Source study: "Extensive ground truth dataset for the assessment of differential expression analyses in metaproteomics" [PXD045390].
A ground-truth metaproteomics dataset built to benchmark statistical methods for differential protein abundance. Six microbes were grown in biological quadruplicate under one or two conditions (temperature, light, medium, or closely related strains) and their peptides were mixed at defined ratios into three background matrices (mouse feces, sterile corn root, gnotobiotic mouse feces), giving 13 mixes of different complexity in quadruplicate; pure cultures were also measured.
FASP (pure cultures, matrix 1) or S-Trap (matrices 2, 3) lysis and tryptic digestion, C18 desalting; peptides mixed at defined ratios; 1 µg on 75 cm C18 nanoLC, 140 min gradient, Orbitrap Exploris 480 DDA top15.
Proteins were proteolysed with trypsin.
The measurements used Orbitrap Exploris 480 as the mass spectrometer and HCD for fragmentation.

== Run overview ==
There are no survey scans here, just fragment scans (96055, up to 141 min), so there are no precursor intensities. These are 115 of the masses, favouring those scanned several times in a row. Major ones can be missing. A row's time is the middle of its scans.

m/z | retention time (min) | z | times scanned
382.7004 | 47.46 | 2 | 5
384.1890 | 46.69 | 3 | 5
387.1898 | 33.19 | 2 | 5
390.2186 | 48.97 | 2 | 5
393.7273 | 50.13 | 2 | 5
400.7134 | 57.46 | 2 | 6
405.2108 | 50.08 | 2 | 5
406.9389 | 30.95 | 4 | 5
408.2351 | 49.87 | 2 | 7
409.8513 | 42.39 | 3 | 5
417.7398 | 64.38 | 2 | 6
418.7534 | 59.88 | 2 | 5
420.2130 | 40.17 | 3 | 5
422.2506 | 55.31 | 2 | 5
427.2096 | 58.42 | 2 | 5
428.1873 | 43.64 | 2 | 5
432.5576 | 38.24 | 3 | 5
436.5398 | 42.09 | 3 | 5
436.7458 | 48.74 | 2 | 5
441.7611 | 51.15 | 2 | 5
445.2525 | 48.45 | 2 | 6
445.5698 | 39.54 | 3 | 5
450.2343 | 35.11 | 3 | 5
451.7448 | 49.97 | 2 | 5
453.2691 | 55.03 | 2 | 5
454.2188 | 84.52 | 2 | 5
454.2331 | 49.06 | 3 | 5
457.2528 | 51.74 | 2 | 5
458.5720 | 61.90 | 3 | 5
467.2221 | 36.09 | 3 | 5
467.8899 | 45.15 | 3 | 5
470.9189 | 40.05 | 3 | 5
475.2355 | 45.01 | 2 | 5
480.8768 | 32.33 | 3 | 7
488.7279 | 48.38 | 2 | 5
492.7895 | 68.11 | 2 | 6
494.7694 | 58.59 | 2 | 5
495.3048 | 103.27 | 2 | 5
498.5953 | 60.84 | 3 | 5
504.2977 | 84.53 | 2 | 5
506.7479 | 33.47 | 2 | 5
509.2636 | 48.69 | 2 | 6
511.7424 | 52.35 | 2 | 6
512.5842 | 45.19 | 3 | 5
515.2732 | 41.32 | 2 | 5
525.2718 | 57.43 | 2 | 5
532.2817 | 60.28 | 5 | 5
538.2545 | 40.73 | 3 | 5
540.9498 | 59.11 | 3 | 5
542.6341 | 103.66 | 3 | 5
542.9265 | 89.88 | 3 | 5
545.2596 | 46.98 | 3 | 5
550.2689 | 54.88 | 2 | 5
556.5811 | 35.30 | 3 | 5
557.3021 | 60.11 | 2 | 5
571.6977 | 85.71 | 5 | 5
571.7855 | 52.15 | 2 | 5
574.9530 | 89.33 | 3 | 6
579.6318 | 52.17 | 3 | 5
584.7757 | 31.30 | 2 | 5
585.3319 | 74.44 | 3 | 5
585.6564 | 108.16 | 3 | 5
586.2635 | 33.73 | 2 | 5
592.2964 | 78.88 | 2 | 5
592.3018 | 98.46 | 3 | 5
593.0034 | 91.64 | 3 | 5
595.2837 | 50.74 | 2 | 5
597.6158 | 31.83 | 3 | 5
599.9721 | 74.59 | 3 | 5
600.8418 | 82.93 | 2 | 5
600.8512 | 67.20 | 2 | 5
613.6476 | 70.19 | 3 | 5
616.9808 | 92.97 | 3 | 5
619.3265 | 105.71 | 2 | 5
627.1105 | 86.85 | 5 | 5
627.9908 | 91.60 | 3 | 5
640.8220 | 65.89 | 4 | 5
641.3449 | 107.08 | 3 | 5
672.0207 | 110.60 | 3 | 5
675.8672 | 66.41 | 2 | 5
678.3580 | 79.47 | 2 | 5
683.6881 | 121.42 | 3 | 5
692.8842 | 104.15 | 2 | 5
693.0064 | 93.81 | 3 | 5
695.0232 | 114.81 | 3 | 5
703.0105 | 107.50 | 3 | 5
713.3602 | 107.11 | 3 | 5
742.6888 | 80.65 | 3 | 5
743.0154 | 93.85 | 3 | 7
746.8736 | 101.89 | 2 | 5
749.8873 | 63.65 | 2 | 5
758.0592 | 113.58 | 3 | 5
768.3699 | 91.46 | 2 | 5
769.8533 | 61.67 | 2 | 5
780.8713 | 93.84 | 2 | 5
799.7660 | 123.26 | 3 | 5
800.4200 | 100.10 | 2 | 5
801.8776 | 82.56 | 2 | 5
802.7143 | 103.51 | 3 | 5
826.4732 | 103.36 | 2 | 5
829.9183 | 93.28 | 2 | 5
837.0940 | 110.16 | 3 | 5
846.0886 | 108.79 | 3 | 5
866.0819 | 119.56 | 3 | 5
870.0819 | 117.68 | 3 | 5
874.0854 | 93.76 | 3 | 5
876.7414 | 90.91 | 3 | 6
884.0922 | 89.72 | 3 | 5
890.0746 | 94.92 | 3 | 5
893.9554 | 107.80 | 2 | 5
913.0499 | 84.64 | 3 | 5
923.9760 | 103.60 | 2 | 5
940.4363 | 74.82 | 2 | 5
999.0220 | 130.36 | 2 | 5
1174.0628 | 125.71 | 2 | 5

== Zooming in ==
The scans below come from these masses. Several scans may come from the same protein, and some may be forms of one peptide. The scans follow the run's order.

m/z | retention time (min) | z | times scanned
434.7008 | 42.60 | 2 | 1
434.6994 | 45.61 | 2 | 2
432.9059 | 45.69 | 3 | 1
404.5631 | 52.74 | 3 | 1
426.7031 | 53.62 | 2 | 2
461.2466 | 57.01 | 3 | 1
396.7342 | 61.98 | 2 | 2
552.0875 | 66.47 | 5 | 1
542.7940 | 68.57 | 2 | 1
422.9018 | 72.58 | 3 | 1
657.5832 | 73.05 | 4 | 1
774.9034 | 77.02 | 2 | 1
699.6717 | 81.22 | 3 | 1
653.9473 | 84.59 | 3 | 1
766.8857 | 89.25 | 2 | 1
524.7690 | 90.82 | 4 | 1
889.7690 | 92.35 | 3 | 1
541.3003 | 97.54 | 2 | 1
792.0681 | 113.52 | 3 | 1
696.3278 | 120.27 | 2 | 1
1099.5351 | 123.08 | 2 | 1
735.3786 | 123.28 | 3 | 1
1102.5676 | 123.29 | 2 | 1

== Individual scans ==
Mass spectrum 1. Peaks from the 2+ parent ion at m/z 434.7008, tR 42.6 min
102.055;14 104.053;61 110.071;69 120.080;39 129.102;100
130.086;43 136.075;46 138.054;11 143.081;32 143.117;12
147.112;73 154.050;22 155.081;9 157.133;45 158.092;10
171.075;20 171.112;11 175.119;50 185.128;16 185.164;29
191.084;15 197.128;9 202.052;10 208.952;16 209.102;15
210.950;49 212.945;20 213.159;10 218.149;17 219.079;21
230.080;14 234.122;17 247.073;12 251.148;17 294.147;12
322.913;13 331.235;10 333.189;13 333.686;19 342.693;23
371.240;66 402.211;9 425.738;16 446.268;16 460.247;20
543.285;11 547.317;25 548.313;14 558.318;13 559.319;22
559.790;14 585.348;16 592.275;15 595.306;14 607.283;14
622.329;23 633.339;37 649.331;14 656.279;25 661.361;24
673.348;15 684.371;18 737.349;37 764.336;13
Ion assignments: 147.112 = y1 +K | 294.147 = y2 +M(ox) | 737.349 = y7 | 247.073 = b2 +MD | 129.102 = y1-H2O | 130.086 = y1-NH3 | 673.348 = y7-CH4SO | 219.079 = a2 | 104.053 = imm(M)
Candidate: MDGASLM(ox)K [98%]
Protein: Mannitol transmembrane permease component of ABC transporter (mtlG, Q1MBH8, Rhizobium johnstonii)

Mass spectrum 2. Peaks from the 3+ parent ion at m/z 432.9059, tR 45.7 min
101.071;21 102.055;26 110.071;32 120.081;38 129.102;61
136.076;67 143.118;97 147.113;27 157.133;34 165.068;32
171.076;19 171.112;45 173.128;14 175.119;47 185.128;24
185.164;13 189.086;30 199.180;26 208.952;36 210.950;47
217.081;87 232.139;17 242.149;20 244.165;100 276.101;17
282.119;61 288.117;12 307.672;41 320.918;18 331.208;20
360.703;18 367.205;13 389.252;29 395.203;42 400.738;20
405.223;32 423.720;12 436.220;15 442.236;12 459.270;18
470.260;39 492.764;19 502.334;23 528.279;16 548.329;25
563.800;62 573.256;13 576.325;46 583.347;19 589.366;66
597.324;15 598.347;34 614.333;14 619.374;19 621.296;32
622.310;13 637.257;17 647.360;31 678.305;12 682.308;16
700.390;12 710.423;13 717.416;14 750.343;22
Ion assignments: 175.119 = y1 +R | 614.333 = y5 | 307.672 = y5²⁺ | 436.220 = y8²⁺ +AAD | 492.764 = y9²⁺ +I | 528.279 = y10²⁺ +A | 563.800 = y11²⁺ +A | 171.112 = b2 +AV | 242.149 = b3 +A | 143.118 = a2
Candidate: AVAAIAADPDRAR [99%]
Protein: Short-chain dehydrogenase/reductase (RL1399, Q1MJG4, Rhizobium johnstonii)

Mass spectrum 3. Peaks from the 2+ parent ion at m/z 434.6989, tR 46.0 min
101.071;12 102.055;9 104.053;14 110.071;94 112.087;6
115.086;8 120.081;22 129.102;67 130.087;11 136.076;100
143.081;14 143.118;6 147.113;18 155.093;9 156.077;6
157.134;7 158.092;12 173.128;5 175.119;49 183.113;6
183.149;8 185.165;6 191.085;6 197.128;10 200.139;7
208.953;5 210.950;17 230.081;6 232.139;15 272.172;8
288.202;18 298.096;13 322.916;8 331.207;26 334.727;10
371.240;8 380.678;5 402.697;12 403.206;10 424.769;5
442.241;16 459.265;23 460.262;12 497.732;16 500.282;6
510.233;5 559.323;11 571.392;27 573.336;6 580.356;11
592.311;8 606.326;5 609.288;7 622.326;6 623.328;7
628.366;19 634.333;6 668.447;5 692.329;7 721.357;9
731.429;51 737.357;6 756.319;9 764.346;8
Ion assignments: 147.113 = y1 +K | 606.326 = y6 | 721.357 = y7 +D | 129.102 = y1-H2O | 130.087 = y1-NH3 | 460.262 = y4-H2O | 402.697 = precursor-CH4SO²⁺ | 104.053 = imm(M)
Candidate: M(ox)DGASLMK [70%]; or MDGASLM(ox)K [20%]
The fragments leave the site open.
Protein: Mannitol transmembrane permease component of ABC transporter (mtlG, Q1MBH8, Rhizobium johnstonii)

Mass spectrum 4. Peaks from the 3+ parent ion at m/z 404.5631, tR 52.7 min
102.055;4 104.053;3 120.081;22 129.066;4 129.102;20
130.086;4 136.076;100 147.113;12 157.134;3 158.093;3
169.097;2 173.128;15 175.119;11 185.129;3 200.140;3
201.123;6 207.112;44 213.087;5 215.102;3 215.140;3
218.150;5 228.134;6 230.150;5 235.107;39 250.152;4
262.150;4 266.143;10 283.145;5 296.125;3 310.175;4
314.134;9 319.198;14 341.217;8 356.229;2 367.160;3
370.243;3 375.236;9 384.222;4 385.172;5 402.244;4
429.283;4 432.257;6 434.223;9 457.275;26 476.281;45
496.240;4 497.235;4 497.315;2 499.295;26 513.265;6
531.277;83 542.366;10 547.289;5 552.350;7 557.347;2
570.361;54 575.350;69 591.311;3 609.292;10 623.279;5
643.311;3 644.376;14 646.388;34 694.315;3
Ion assignments: 175.119 = y1 +R | 402.244 = y3 +NL | 250.152 = y4²⁺ +P | 200.140 = b2 +KA | 370.243 = b4 +GI | 499.295 = b5 +E | 158.093 = y1-NH3 | 120.081 = b3-H2O²⁺ | 102.055 = imm(E)
Candidate: KAGIEVDPNLR [90%]
Protein: LacI family HTH-type transcriptional repressor (RL4145, Q1MBP9, Rhizobium johnstonii)
Likely interfering peptide: TKGGIIIPDTAK, 3+, precursor 405.24. Ions: 147.113 = y1 | 218.150 = y2 | 230.150 = b2 | 319.198 = y3 | 434.223 = y4 | 457.275 = b5 | 531.277 = y5 | 570.361 = b6

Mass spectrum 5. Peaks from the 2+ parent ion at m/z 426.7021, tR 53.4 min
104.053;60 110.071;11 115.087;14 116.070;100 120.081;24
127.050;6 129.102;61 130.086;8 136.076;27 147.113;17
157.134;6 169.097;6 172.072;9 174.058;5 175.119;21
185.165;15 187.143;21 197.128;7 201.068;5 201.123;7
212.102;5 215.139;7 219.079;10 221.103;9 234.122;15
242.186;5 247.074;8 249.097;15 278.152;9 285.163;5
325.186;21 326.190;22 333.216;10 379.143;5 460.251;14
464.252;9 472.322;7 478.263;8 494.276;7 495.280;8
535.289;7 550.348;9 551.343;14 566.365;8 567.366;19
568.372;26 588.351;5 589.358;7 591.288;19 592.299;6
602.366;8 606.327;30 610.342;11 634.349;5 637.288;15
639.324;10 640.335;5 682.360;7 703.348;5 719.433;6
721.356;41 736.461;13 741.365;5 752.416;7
Relative to scan 1, the neutral mass is about 16.00 Da lighter. Shared peaks include that scan's b2 and y1. Moved by the same mass: that scan's y2 to 278.152, y7 to 721.356.
Ion assignments: 147.113 = y1 +K | 278.152 = y2 +M | 478.263 = y4 +SL | 606.327 = y6 +GA | 721.356 = y7 +D | 247.074 = b2 +MD | 129.102 = y1-H2O | 130.086 = y1-NH3 | 703.348 = y7-H2O | 219.079 = a2 | 104.053 = imm(M)
Candidate: MDGASLMK [98%]
Protein: Mannitol transmembrane permease component of ABC transporter (mtlG, Q1MBH8, Rhizobium johnstonii)

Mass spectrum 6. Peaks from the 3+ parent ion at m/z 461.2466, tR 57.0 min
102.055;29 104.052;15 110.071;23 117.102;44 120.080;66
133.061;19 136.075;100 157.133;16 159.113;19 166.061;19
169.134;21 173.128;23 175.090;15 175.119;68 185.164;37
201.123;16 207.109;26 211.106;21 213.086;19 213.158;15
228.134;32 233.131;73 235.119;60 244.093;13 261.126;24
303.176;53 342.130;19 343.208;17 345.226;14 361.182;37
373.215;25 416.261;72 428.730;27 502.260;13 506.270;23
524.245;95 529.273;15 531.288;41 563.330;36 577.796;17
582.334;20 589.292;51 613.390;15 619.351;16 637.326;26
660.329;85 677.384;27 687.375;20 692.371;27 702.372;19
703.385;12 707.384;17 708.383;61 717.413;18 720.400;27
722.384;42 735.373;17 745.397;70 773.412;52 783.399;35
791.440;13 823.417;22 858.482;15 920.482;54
Ion assignments: 175.119 = y1 +R | 373.215 = y3 +TP | 502.260 = y4 +E | 589.292 = y5 +S | 702.372 = y6 +I | 773.412 = y7 +A | 920.482 = y8 +F | 529.273 = y9²⁺ +H | 577.796 = y10²⁺ +P | 228.134 = b2 +VQ | 211.106 = b2-NH3 | 102.055 = imm(E) | 110.071 = imm(H) | 120.080 = imm(F)
Candidate: VQPHFAISETPR [99%]
Protein: Short-chain dehydrogenase/reductase (RL1399, Q1MJG4, Rhizobium johnstonii)
Likely interfering peptide: M(ox)LEDAGLR, 2+, precursor 460.73. Ions: 261.126 = b2 | 345.226 = y3 | 416.261 = y4 | 531.288 = y5 | 660.329 = y6

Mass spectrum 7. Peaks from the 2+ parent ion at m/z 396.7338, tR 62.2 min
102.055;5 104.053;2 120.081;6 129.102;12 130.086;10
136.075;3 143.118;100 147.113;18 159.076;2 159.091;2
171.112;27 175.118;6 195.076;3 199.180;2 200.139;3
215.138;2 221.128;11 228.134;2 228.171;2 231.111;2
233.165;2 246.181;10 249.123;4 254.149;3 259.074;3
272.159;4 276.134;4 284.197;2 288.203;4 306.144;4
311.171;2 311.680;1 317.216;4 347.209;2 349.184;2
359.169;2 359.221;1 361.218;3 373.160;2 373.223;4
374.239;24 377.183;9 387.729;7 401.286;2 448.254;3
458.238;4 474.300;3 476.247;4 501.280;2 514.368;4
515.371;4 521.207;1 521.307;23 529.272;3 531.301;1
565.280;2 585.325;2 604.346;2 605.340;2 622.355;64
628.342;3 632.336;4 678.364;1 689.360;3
Ion assignments: 147.113 = y1 +K | 246.181 = y2 +V | 317.216 = y3 +A | 374.239 = y4 +G | 521.307 = y5 +F | 622.355 = y6 +T | 311.680 = y6²⁺ | 171.112 = b2 +GL | 272.159 = b3 +T | 476.247 = b5 +FG | 129.102 = y1-H2O | 130.086 = y1-NH3 | 228.171 = y2-H2O | 604.346 = y6-H2O | 359.221 = y7-H2O²⁺ | 254.149 = b3-H2O | 458.238 = b5-H2O | 529.272 = b6-H2O | 628.342 = b7-H2O | 143.118 = a2 | 448.254 = a5 | 387.729 = precursor-H2O²⁺ | 215.138 = int LT | 221.128 = int TF-CO | 228.134 = int GAV | 231.111 = int TF-H2O | 249.123 = int TF | 276.134 = int FGA | 306.144 = int TFG | 377.183 = int TFGA | 120.081 = imm(F)
Candidate: GLTFGAVK [99%]
Protein: Mannitol transmembrane permease component of ABC transporter (mtlG, Q1MBH8, Rhizobium johnstonii)

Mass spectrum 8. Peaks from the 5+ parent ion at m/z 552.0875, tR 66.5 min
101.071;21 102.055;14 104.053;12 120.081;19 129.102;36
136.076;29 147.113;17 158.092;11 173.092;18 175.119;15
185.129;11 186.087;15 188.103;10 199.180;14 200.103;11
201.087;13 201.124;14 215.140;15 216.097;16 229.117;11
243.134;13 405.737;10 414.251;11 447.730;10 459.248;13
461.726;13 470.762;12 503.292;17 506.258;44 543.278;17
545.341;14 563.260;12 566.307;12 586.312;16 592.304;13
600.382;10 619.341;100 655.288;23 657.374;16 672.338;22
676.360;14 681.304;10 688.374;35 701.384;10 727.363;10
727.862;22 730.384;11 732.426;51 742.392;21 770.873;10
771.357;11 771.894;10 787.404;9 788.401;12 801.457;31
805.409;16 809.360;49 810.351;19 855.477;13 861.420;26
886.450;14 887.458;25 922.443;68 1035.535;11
Ion assignments: 147.113 = y1 +K | 676.360 = y6 | 805.409 = y7 +E | 771.894 = y14²⁺ | 886.450 = y17²⁺ +GTA | 672.338 = b6 | 129.102 = y1-H2O | 459.248 = y4-H2O | 787.404 = y7-H2O | 887.458 = y8-NH3 | 101.071 = imm(Q) | 102.055 = imm(E) | 104.053 = imm(M) | 120.081 = imm(F) | 788.401 = y7-H2O+i
Candidate: MKPESVIAQGTAPHTVGFVEAQDSKK picked at isotope +1 [60%]
Protein: Solute-binding component of ABC transporter (RL3370, Q1MDX0, Rhizobium johnstonii), if the peptide is right

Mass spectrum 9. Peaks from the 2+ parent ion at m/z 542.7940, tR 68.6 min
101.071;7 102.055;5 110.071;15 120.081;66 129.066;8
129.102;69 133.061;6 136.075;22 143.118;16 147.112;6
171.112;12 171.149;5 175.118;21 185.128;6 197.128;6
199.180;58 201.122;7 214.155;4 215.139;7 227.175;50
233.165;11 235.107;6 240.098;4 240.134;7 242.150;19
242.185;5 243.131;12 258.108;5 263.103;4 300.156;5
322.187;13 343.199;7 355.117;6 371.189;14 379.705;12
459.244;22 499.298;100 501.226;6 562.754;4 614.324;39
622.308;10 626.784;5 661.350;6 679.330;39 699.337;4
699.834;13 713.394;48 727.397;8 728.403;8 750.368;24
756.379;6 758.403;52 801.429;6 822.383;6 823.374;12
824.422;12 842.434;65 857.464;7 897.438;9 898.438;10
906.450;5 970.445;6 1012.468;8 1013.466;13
Ion assignments: 175.118 = y1 +R | 499.298 = y4 +PNL | 614.324 = y5 +D | 713.394 = y6 +V | 842.434 = y7 +E | 129.066 = b2 +AG | 242.150 = b3 +I | 371.189 = b4 +E | 824.422 = y7-H2O | 101.071 = a2 | 214.155 = a3 | 343.199 = a4 | 300.156 = int GIE | 102.055 = imm(E)
Candidate: AGIEVDPNLR picked at isotope +1 [99%]
Protein: LacI family HTH-type transcriptional repressor (RL4145, Q1MBP9, Rhizobium johnstonii)

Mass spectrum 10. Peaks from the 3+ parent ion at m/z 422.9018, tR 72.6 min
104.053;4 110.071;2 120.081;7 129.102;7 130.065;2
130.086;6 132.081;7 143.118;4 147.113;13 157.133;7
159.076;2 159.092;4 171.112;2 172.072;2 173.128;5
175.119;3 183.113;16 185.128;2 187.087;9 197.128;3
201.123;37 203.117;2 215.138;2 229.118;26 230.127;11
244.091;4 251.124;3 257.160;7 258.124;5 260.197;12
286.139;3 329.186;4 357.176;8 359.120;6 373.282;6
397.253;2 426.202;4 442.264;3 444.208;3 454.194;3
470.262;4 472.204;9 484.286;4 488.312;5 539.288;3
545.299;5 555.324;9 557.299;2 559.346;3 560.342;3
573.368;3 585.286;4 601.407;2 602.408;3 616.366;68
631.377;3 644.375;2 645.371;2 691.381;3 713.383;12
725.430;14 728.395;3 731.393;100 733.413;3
Ion assignments: 147.113 = y1 +K | 260.197 = y2 +L | 397.253 = y3 +H | 484.286 = y4 +S | 555.324 = y5 +A | 725.430 = y7 +GL | 258.124 = b2 +AW | 129.102 = y1-H2O | 130.086 = y1-NH3 | 230.127 = a2 | 110.071 = imm(H) | 159.092 = imm(W)
Candidate: AWGGGLGLASHLK [99%]
Protein: Solute-binding component of ABC transporter (RL3370, Q1MDX0, Rhizobium johnstonii)

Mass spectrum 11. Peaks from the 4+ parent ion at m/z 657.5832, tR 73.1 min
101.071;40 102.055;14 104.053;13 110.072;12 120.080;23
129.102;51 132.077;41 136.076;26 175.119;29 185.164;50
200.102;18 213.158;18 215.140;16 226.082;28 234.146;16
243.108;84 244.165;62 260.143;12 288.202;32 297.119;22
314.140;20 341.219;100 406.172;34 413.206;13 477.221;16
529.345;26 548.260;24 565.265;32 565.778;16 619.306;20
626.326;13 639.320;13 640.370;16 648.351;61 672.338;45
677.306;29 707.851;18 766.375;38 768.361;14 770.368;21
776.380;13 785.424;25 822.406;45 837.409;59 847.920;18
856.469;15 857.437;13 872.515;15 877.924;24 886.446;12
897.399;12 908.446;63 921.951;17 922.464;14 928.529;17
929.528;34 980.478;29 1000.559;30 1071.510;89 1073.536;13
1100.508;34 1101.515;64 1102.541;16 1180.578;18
Ion assignments: 234.146 = y2 +SK | 477.221 = y4 +QD | 548.260 = y5 +A | 677.306 = y6 +E | 776.380 = y7 +V | 980.478 = y9 +GF | 1180.578 = y11 +TV | 707.851 = y13²⁺ +PH | 822.406 = y16²⁺ +GTA | 886.446 = y17²⁺ +Q | 921.951 = y18²⁺ +A | 260.143 = b2 +MK | 672.338 = b6 | 785.424 = b7 +I | 856.469 = b8 +A | 129.102 = y1-H2O | 877.924 = y17-NH3²⁺ | 766.375 = b15-NH3²⁺ | 413.206 = int PESV | 101.071 = imm(Q) | 102.055 = imm(E) | 104.053 = imm(M) | 110.072 = imm(H) | 120.080 = imm(F)
Candidate: MKPESVIAQGTAPHTVGFVEAQDSK [99%]
Protein: Solute-binding component of ABC transporter (RL3370, Q1MDX0, Rhizobium johnstonii)
Likely interfering peptide: NQYAAFESDLR, 2+, precursor 657.30. Ions: 175.119 = y1 | 243.108 = b2 | 288.202 = y2 | 406.172 = b3 | 619.306 = y5 | 837.409 = y7 | 908.446 = y8 | 1071.510 = y9

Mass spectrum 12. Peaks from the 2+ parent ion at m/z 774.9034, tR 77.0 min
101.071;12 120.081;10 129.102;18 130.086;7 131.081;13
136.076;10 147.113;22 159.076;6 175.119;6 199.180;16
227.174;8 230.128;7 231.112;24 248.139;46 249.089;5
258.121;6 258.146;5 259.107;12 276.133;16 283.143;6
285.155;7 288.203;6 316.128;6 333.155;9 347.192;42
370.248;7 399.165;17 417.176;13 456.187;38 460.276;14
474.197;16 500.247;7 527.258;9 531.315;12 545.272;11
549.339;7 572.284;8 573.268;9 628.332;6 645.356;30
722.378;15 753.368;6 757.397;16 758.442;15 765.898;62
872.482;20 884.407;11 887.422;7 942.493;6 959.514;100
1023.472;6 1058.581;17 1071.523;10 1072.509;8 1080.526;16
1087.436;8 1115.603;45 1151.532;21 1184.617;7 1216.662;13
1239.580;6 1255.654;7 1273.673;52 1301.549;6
Ion assignments: 147.113 = y1 +K | 347.192 = y3 +AE | 460.276 = y4 +I | 531.315 = y5 +A | 645.356 = y6 +N | 758.442 = y7 +I | 872.482 = y8 +N | 959.514 = y9 +S | 1058.581 = y10 +V | 1115.603 = y11 +G | 1216.662 = y12 +T | 276.133 = b2 +QF | 333.155 = b3 +G | 129.102 = y1-H2O | 130.086 = y1-NH3 | 258.146 = y2-H2O | 628.332 = y6-NH3 | 942.493 = y9-NH3 | 258.121 = b2-H2O | 259.107 = b2-NH3 | 316.128 = b3-NH3 | 417.176 = b4-NH3 | 474.197 = b5-NH3 | 572.284 = b6-H2O | 573.268 = b6-NH3 | 887.422 = b9-NH3 | 1071.523 = b11-H2O | 1072.509 = b11-NH3 | 101.071 = a1 | 248.139 = a2 | 765.898 = precursor-H2O²⁺ | 131.081 = int GT-CO | 159.076 = int GT | 120.081 = imm(F)
Candidate: QFGTGVSNINAIAEK [99%]
Protein: Solute-binding component of ABC transporter (RL3370, Q1MDX0, Rhizobium johnstonii)

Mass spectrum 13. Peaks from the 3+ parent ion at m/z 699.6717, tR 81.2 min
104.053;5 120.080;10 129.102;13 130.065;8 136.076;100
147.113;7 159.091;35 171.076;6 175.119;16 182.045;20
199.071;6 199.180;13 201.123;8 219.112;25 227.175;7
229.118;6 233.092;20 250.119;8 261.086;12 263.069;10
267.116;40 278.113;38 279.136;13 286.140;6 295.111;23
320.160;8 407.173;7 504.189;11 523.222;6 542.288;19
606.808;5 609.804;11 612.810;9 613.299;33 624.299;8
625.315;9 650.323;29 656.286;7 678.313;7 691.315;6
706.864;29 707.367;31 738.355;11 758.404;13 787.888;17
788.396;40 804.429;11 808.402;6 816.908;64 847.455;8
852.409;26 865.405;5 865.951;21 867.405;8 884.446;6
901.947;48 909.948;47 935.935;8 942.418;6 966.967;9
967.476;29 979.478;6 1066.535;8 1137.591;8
Ion assignments: 175.119 = y1 +R | 625.315 = y5 | 609.804 = y11²⁺ | 738.355 = y13²⁺ +QE | 787.888 = y14²⁺ +V | 852.409 = y15²⁺ +E | 901.947 = y16²⁺ +V | 967.476 = y17²⁺ +M | 295.111 = b2 +YM | 523.222 = b4 +VE | 267.116 = a2 | 286.140 = int ADV | 104.053 = imm(M) | 136.076 = imm(Y)
Candidate: YMVEVQEPGRPADVMGYR [90%]; or YNWGYLSEPEANLNNRR picked at isotope +1 [5%]
More than one sequence is compatible with the scan.
Protein: Short-chain dehydrogenase/reductase (RL1399, Q1MJG4, Rhizobium johnstonii)

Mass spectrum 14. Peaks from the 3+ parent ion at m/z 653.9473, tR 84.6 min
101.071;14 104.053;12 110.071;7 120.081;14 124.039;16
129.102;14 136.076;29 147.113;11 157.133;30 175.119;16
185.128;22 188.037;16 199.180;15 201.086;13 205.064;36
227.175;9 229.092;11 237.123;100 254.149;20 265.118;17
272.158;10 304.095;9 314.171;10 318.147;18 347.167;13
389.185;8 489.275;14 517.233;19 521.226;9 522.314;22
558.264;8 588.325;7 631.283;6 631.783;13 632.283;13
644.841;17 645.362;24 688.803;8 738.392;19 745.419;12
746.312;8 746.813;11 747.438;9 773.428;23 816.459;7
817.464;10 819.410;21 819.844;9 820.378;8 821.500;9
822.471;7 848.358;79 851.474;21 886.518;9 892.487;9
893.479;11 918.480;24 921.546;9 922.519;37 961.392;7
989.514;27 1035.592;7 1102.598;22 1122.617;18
Ion assignments: 175.119 = y1 +R | 521.226 = y3 +C(cam)W | 517.233 = y8²⁺ | 631.283 = y10²⁺ +ID | 688.803 = y11²⁺ +D | 746.312 = y12²⁺ +D | 819.844 = y13²⁺ +F | 848.358 = y14²⁺ +G | 265.118 = b2 +TY | 237.123 = a2 | 120.081 = imm(F) | 136.076 = imm(Y) | 746.813 = y12²⁺+i
Candidate: TYGFDDIDGSRPDC(cam)WR [65%]; or TYGFDDLDGSRPDC(cam)WR [35%]
I/L variants: identical fragment masses.
Protein: Short-chain dehydrogenase/reductase (RL1399, Q1MJG4, Rhizobium johnstonii)
Likely interfering peptide: MGDVADDKEILGAGVSGGLR, 3+, precursor 654.00. Ions: 304.095 = b3 | 489.275 = y5 | 645.362 = y7 | 773.428 = y9 | 961.392 = b9

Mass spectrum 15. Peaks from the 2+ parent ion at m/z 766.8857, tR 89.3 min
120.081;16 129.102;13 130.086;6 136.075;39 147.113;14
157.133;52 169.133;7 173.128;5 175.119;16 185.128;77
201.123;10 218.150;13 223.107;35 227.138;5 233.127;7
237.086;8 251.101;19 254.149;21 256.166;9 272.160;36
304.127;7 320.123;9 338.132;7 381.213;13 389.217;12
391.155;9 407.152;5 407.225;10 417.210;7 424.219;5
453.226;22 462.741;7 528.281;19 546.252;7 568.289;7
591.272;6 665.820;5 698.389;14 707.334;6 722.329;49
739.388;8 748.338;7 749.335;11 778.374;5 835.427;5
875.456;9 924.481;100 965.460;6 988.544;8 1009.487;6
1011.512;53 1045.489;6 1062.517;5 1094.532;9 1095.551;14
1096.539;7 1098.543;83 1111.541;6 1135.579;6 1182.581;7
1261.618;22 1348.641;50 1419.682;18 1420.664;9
Ion assignments: 147.113 = y1 +K | 218.150 = y2 +A | 381.213 = y3 +Y | 528.281 = y4 +F | 698.389 = y6 +GL | 924.481 = y8 +PE | 462.741 = y8²⁺ | 1011.512 = y9 +S | 1098.543 = y10 +S | 1261.618 = y11 +Y | 1348.641 = y12 +S | 1419.682 = y13 +A | 185.128 = b2 +IA | 272.160 = b3 +S | 129.102 = y1-H2O | 130.086 = y1-NH3 | 201.123 = y2-NH3 | 665.820 = y12-H2O²⁺ | 254.149 = b3-H2O | 417.210 = b4-H2O | 591.272 = b6-H2O | 157.133 = a2 | 223.107 = int SY-CO | 251.101 = int SY | 320.123 = int SYS-H2O | 338.132 = int SYS | 424.219 = int LFY | 707.334 = int PEGLFY | 120.081 = imm(F) | 136.075 = imm(Y)
Candidate: IASYSSPEGLFYAK [99%]
Protein: Mannitol transmembrane permease component of ABC transporter (mtlG, Q1MBH8, Rhizobium johnstonii)

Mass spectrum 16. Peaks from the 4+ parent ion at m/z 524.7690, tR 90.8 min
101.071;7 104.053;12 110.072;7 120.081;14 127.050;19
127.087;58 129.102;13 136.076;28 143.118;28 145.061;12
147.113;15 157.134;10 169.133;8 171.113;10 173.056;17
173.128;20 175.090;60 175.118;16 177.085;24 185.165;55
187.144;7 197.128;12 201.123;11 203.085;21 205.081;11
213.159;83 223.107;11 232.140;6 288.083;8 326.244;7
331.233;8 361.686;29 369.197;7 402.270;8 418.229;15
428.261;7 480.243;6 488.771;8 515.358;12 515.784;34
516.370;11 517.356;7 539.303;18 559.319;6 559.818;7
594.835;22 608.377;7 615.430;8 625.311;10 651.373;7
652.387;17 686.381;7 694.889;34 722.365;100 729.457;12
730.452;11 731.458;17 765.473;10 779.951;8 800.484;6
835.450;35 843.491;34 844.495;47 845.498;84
Ion assignments: 175.118 = y1 +R | 369.197 = y3 +GH | 539.303 = y5 +GL | 652.387 = y6 +I | 765.473 = y7 +L | 559.319 = y10²⁺ +TNH | 594.835 = y11²⁺ +A | 651.373 = y12²⁺ +L | 694.889 = y13²⁺ +S | 779.951 = y15²⁺ +GI | 173.056 = b2 +GD | 288.083 = b3 +D | 686.381 = y13-NH3²⁺ | 145.061 = a2 | 110.072 = imm(H) | 136.076 = imm(Y) | 559.818 = y10²⁺+i
Candidate: GDDSYGISLATNHLIGLGHR [99%]
Protein: LacI family HTH-type transcriptional repressor (RL4145, Q1MBP9, Rhizobium johnstonii)
Likely interfering peptide: AMNDVLAALK, 2+, precursor 523.29. Ions: 147.113 = y1 | 203.085 = b2 | 331.233 = y3 | 402.270 = y4 | 515.358 = y5 | 843.491 = y8

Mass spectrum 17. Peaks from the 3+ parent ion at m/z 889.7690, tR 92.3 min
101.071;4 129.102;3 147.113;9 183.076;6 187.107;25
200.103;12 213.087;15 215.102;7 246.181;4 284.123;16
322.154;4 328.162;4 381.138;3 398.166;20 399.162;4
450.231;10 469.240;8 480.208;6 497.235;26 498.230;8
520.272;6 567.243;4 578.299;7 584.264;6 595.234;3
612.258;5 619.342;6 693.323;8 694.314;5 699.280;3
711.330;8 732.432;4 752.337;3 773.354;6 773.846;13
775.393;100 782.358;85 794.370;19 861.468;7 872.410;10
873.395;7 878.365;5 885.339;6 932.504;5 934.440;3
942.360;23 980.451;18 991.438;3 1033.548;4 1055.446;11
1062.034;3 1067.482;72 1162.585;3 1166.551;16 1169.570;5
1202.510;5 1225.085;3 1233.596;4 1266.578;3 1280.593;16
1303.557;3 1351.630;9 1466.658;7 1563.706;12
Ion assignments: 147.113 = y1 +K | 520.272 = y6 | 619.342 = y7 +V | 732.432 = y8 +L | 861.468 = y9 +E | 932.504 = y10 +A | 1033.548 = y11 +T | 1162.585 = y12 +E | 1169.570 = y22²⁺ | 1233.596 = y23²⁺ +Q | 200.103 = b2 +AQ | 328.162 = b3 +Q | 934.440 = b8 | 129.102 = y1-H2O | 187.107 = y2-NH3 | 1225.085 = y23-NH3²⁺ | 183.076 = b2-NH3 | 398.166 = b4-NH3 | 101.071 = imm(Q)
Candidate: AQQSEYARPETIEETAELVTSAGGK picked at isotope +2 [90%]
Protein: Short-chain dehydrogenase/reductase (RL1399, Q1MJG4, Rhizobium johnstonii)

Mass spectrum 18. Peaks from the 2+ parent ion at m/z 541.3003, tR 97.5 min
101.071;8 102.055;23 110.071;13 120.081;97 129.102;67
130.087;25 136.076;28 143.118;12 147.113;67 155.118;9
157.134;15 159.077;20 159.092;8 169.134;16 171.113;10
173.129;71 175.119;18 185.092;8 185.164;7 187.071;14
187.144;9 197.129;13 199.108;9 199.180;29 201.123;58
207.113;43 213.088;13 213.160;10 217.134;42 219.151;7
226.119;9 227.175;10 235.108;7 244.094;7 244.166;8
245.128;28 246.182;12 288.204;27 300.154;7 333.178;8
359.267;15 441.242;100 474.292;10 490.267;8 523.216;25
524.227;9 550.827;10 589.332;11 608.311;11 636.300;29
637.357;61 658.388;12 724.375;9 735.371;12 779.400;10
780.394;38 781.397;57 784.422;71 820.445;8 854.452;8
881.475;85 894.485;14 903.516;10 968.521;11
Ion assignments: 147.113 = y1 +K | 246.182 = y2 +V | 359.267 = y3 +L | 474.292 = y4 +D | 637.357 = y5 +Y | 784.422 = y6 +F | 881.475 = y7 +P | 441.242 = y7²⁺ | 968.521 = y8 +S | 201.123 = b2 +LS | 608.311 = b5 +PFY | 129.102 = y1-H2O | 130.087 = y1-NH3 | 173.129 = a2 | 185.092 = int SP | 185.164 = int LV-CO | 213.160 = int LV | 217.134 = int PF-CO | 245.128 = int PF | 523.216 = int PFYD | 636.300 = int PFYDL | 735.371 = int PFYDLV | 120.081 = imm(F) | 136.076 = imm(Y)
Candidate: LSPFYDLVK [99%]
Protein: Short-chain dehydrogenase/reductase (RL1399, Q1MJG4, Rhizobium johnstonii)

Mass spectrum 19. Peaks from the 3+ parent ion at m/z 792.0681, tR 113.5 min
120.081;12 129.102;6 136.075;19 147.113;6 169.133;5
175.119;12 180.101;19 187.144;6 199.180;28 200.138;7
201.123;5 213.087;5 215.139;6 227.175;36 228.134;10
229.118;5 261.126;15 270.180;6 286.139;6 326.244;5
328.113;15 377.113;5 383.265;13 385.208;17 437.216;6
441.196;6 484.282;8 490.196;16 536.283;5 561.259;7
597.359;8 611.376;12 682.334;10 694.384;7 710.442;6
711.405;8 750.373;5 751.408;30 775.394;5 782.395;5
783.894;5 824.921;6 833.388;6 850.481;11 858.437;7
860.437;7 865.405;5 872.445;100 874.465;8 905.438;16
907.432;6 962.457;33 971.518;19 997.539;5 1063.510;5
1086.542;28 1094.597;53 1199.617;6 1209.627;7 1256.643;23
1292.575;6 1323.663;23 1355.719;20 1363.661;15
Ion assignments: 147.113 = y1 +K | 858.437 = y8 | 1363.661 = y13 | 682.334 = y13²⁺ | 824.921 = y16²⁺ +TAI | 860.437 = y17²⁺ +A | 215.139 = b2 +LT | 129.102 = y1-H2O | 187.144 = a2
Candidate: LTPDDLATAIPDGVHPLPDMASK [90%]
Protein: Lipase (RL3656, Q1MD33, Rhizobium johnstonii)
Likely interfering peptide: LIVGLDVPTIGEAER, 2+, precursor 791.45. Ions: 175.119 = y1 | 227.175 = b2 | 326.244 = b3 | 383.265 = b4 | 561.259 = y5 | 611.376 = b6 | 710.442 = b7 | 775.394 = y7 | 872.445 = y8 | 971.518 = y9 | 1086.542 = y10 | 1199.617 = y11 | 1256.643 = y12 | 1355.719 = y13

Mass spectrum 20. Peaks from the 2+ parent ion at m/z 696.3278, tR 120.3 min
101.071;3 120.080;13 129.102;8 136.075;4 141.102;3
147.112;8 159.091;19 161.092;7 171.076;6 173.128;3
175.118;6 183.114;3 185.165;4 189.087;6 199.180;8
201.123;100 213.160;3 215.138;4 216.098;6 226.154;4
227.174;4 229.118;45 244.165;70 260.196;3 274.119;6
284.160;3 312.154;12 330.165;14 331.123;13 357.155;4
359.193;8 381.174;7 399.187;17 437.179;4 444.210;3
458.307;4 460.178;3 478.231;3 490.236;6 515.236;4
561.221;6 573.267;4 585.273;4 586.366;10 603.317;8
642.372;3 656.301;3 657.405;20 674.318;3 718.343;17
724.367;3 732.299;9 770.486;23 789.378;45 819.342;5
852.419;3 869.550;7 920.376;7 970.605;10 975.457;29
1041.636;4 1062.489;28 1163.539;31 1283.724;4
Ion assignments: 147.112 = y1 +K | 244.165 = y2 +P | 359.193 = y3 +D | 490.236 = y4 +M | 603.317 = y5 +I | 718.343 = y6 +D | 789.378 = y7 +A | 975.457 = y8 +W | 1062.489 = y9 +S | 1163.539 = y10 +T | 229.118 = b2 +DI | 330.165 = b3 +T | 674.318 = b6 +SWA | 129.102 = y1-H2O | 226.154 = y2-H2O | 573.267 = y10-H2O²⁺ | 312.154 = b3-H2O | 399.187 = b4-H2O | 585.273 = b5-H2O | 656.301 = b6-H2O | 201.123 = a2 | 161.092 = int TS-CO | 171.076 = int TS-H2O | 189.087 = int TS | 215.138 = int IT | 274.119 = int SW | 460.178 = int SWAD | 159.091 = imm(W)
Candidate: DITSWADIMDPK [99%]
Protein: Solute-binding component of ABC transporter (RL3370, Q1MDX0, Rhizobium johnstonii)
Likely interfering peptide: TNDIAGDGTTTATVLAQAIVR, 3+, precursor 696.70. Ions: 175.118 = y1 | 216.098 = b2 | 331.123 = b3 | 444.210 = b4 | 458.307 = y4 | 586.366 = y5 | 657.405 = y6 | 770.486 = y7 | 869.550 = y8 | 970.605 = y9 | 1041.636 = y10

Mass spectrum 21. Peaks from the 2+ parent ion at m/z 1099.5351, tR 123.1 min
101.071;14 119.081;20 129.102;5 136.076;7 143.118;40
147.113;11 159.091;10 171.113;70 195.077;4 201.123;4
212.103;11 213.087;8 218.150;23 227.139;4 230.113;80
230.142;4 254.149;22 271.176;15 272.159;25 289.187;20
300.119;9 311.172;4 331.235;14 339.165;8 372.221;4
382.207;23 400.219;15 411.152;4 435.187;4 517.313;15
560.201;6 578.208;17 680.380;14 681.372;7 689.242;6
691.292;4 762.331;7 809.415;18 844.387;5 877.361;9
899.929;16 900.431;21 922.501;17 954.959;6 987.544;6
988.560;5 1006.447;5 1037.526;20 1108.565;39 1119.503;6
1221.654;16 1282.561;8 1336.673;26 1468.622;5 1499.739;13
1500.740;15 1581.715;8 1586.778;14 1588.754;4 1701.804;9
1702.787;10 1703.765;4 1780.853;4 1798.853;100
Ion assignments: 147.113 = y1 +K | 218.150 = y2 +A | 331.235 = y3 +I | 517.313 = y4 +W | 680.380 = y5 +Y | 809.415 = y6 +E | 922.501 = y7 +I | 1037.526 = y8 +D | 1108.565 = y9 +A | 1221.654 = y10 +I | 1336.673 = y11 +D | 1499.739 = y12 +Y | 1586.778 = y13 +S | 1701.804 = y14 +D | 1798.853 = y15 +P | 899.929 = y15²⁺ | 171.113 = b2 +AV | 272.159 = b3 +T | 400.219 = b4 +Q | 129.102 = y1-H2O | 201.123 = y2-NH3 | 1780.853 = y15-H2O | 954.959 = y16-H2O²⁺ | 254.149 = b3-H2O | 382.207 = b4-H2O | 844.387 = b8-H2O | 143.118 = a2 | 372.221 = a4 | 212.103 = int TQ-H2O | 213.087 = int PD | 230.113 = int TQ | 300.119 = int PDS | 578.208 = int PDSYD | 691.292 = int PDSYDI | 101.071 = imm(Q) | 136.076 = imm(Y) | 159.091 = imm(W) | 900.431 = y15²⁺+i | 1500.740 = y12+i
Candidate: AVTQPDSYDIADIEYWIAK [99%]
Protein: Solute-binding component of ABC transporter (RL3370, Q1MDX0, Rhizobium johnstonii)

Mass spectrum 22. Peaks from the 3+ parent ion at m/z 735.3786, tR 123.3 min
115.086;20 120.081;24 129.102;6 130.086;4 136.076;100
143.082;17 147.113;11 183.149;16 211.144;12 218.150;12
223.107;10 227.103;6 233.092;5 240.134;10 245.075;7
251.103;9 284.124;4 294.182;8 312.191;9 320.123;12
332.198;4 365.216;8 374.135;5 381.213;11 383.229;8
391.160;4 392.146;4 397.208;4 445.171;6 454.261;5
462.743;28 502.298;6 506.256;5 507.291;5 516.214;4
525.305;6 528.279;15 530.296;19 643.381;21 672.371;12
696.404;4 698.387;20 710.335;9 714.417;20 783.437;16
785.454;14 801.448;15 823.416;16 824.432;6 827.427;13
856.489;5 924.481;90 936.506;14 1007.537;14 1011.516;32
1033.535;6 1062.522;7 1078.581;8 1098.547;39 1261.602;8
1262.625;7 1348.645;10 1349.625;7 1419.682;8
Compared with scan 15, this peptide measures about 671.36 Da heavier. Recurring here: that scan's y6, y8, y8²⁺, y9, y10, y11, y12 and y13. Shifted by that mass: scan 15's b2 to 856.489 (b9 here).
Ion assignments: 147.113 = y1 +K | 218.150 = y2 +A | 381.213 = y3 +Y | 528.279 = y4 +F | 698.387 = y6 +GL | 827.427 = y7 +E | 924.481 = y8 +P | 462.743 = y8²⁺ | 1011.516 = y9 +S | 506.256 = y9²⁺ | 1098.547 = y10 +S | 1261.602 = y11 +Y | 1348.645 = y12 +S | 1419.682 = y13 +A | 710.335 = y13²⁺ | 143.082 = b2 +AA | 240.134 = b3 +P | 454.261 = b5 +LT | 525.305 = b6 +A | 672.371 = b7 +F | 785.454 = b8 +I | 856.489 = b9 +A | 129.102 = y1-H2O | 130.086 = y1-NH3 | 507.291 = b6-H2O | 1262.625 = b13-H2O | 115.086 = a2 | 183.149 = int PL-CO | 211.144 = int PL | 223.107 = int SY-CO | 227.103 = int PE | 233.092 = int SY-H2O | 251.103 = int SY | 284.124 = int PEG | 294.182 = int PLT-H2O | 312.191 = int PLT | 332.198 = int AFI | 383.229 = int APLT | 397.208 = int PEGL | 530.296 = int PLTAF | 643.381 = int PLTAFI | 120.081 = imm(F) | 136.076 = imm(Y)
Candidate: AAPLTAFIASYSSPEGLFYAK [99%]
Protein: Mannitol transmembrane permease component of ABC transporter (mtlG, Q1MBH8, Rhizobium johnstonii)
Likely interfering peptide: EDFAALLEESFAK, 2+, precursor 735.36. Ions: 245.075 = b2 | 365.216 = y3 | 392.146 = b3 | 823.416 = y7 | 936.506 = y8 | 1007.537 = y9 | 1078.581 = y10

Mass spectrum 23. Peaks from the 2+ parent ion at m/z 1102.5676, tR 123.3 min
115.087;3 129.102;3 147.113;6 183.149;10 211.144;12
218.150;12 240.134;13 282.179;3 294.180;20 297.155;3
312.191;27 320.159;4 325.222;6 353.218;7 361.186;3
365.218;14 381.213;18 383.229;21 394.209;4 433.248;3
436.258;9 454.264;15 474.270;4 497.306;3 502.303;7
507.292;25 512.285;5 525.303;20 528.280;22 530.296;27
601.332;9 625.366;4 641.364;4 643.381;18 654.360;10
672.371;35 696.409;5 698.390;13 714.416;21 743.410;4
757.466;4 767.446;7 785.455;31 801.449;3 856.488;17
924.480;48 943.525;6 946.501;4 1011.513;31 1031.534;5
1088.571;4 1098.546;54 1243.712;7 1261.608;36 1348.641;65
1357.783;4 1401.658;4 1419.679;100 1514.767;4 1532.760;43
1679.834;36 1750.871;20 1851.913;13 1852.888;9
Same neutral mass as scan 22, at another charge and at about the same time. Shared peaks include that scan's y4, y6, y8, y9, y10, y11, y12 and y13.
Ion assignments: 147.113 = y1 +K | 218.150 = y2 +A | 381.213 = y3 +Y | 528.280 = y4 +F | 641.364 = y5 +L | 698.390 = y6 +G | 924.480 = y8 +PE | 1011.513 = y9 +S | 1098.546 = y10 +S | 1261.608 = y11 +Y | 1348.641 = y12 +S | 1419.679 = y13 +A | 1532.760 = y14 +I | 1679.834 = y15 +F | 1750.871 = y16 +A | 1851.913 = y17 +T | 1031.534 = y19²⁺ +PL | 240.134 = b3 +AAP | 353.218 = b4 +L | 454.264 = b5 +T | 525.303 = b6 +A | 672.371 = b7 +F | 785.455 = b8 +I | 856.488 = b9 +A | 943.525 = b10 +S | 129.102 = y1-H2O | 1401.658 = y13-H2O | 436.258 = b5-H2O | 507.292 = b6-H2O | 654.360 = b7-H2O | 767.446 = b8-H2O | 1088.571 = b11-H2O | 115.087 = a2 | 325.222 = a4 | 497.306 = a6 | 183.149 = int PL-CO | 211.144 = int PL | 282.179 = int APL | 294.180 = int PLT-H2O | 312.191 = int PLT | 320.159 = int TAF | 383.229 = int APLT | 433.248 = int LTAF | 530.296 = int PLTAF | 643.381 = int PLTAFI
Candidate: AAPLTAFIASYSSPEGLFYAK [99%]
Protein: Mannitol transmembrane permease component of ABC transporter (mtlG, Q1MBH8, Rhizobium johnstonii)

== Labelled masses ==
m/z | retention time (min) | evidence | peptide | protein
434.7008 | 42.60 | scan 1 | MDGASLM(ox)K | mtlG
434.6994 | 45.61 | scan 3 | M(ox)DGASLMK (site uncertain) | mtlG
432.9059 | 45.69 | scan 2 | AVAAIAADPDRAR | Short-chain dehydrogenase/reductase (Q1MJG4)
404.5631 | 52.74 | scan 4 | KAGIEVDPNLR | LacI family HTH-type transcriptional repressor (Q1MBP9)
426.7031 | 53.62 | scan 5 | MDGASLMK | mtlG
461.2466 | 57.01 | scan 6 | VQPHFAISETPR | Short-chain dehydrogenase/reductase (Q1MJG4)
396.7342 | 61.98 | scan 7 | GLTFGAVK | mtlG
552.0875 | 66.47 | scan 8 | MKPESVIAQGTAPHTVGFVEAQDSKK picked at isotope +1 (uncertain) | Solute-binding component of ABC transporter (Q1MDX0), if the peptide is right
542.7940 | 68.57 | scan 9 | AGIEVDPNLR picked at isotope +1 | LacI family HTH-type transcriptional repressor (Q1MBP9)
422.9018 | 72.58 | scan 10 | AWGGGLGLASHLK | Solute-binding component of ABC transporter (Q1MDX0)
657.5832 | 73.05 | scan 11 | MKPESVIAQGTAPHTVGFVEAQDSK | Solute-binding component of ABC transporter (Q1MDX0)
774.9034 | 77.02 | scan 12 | QFGTGVSNINAIAEK | Solute-binding component of ABC transporter (Q1MDX0)
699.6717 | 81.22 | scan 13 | YMVEVQEPGRPADVMGYR | Short-chain dehydrogenase/reductase (Q1MJG4)
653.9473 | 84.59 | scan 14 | TYGFDDIDGSRPDC(cam)WR (I or L uncertain) | Short-chain dehydrogenase/reductase (Q1MJG4)
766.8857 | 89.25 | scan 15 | IASYSSPEGLFYAK | mtlG
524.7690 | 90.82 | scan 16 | GDDSYGISLATNHLIGLGHR | LacI family HTH-type transcriptional repressor (Q1MBP9)
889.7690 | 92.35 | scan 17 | AQQSEYARPETIEETAELVTSAGGK picked at isotope +2 | Short-chain dehydrogenase/reductase (Q1MJG4)
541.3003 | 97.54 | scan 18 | LSPFYDLVK | Short-chain dehydrogenase/reductase (Q1MJG4)
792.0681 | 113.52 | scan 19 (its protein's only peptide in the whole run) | LTPDDLATAIPDGVHPLPDMASK | Lipase (Q1MD33) (rests on one peptide)
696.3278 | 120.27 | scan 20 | DITSWADIMDPK | Solute-binding component of ABC transporter (Q1MDX0)
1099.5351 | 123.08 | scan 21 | AVTQPDSYDIADIEYWIAK | Solute-binding component of ABC transporter (Q1MDX0)
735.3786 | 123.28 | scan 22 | AAPLTAFIASYSSPEGLFYAK | mtlG
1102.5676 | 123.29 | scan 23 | AAPLTAFIASYSSPEGLFYAK | mtlG

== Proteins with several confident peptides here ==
- Scans 1, 3, 5, 7, 15, 22 and 23: 4 peptides of Mannitol transmembrane permease component of ABC transporter (mtlG, Q1MBH8, Rhizobium johnstonii). These scans cover residues 176-183, 223-243 and 269-276 of its 276 residues.
- Scans 2, 6, 13, 14, 17 and 18: 6 peptides of Short-chain dehydrogenase/reductase (RL1399, Q1MJG4, Rhizobium johnstonii). These scans cover residues 43-67, 170-178, 229-240, 245-257 and 271-304 of its 304 residues.
- Scans 4, 9 and 16: 3 peptides of LacI family HTH-type transcriptional repressor (RL4145, Q1MBP9, Rhizobium johnstonii). These scans cover residues 162-181 and 208-218 of its 340 residues.
- Scans 10, 11, 12, 20 and 21: 5 peptides of Solute-binding component of ABC transporter (RL3370, Q1MDX0, Rhizobium johnstonii). These scans cover residues 52-66, 89-107, 138-162, 194-205 and 312-324 of its 432 residues. Scan 8 may belong here too.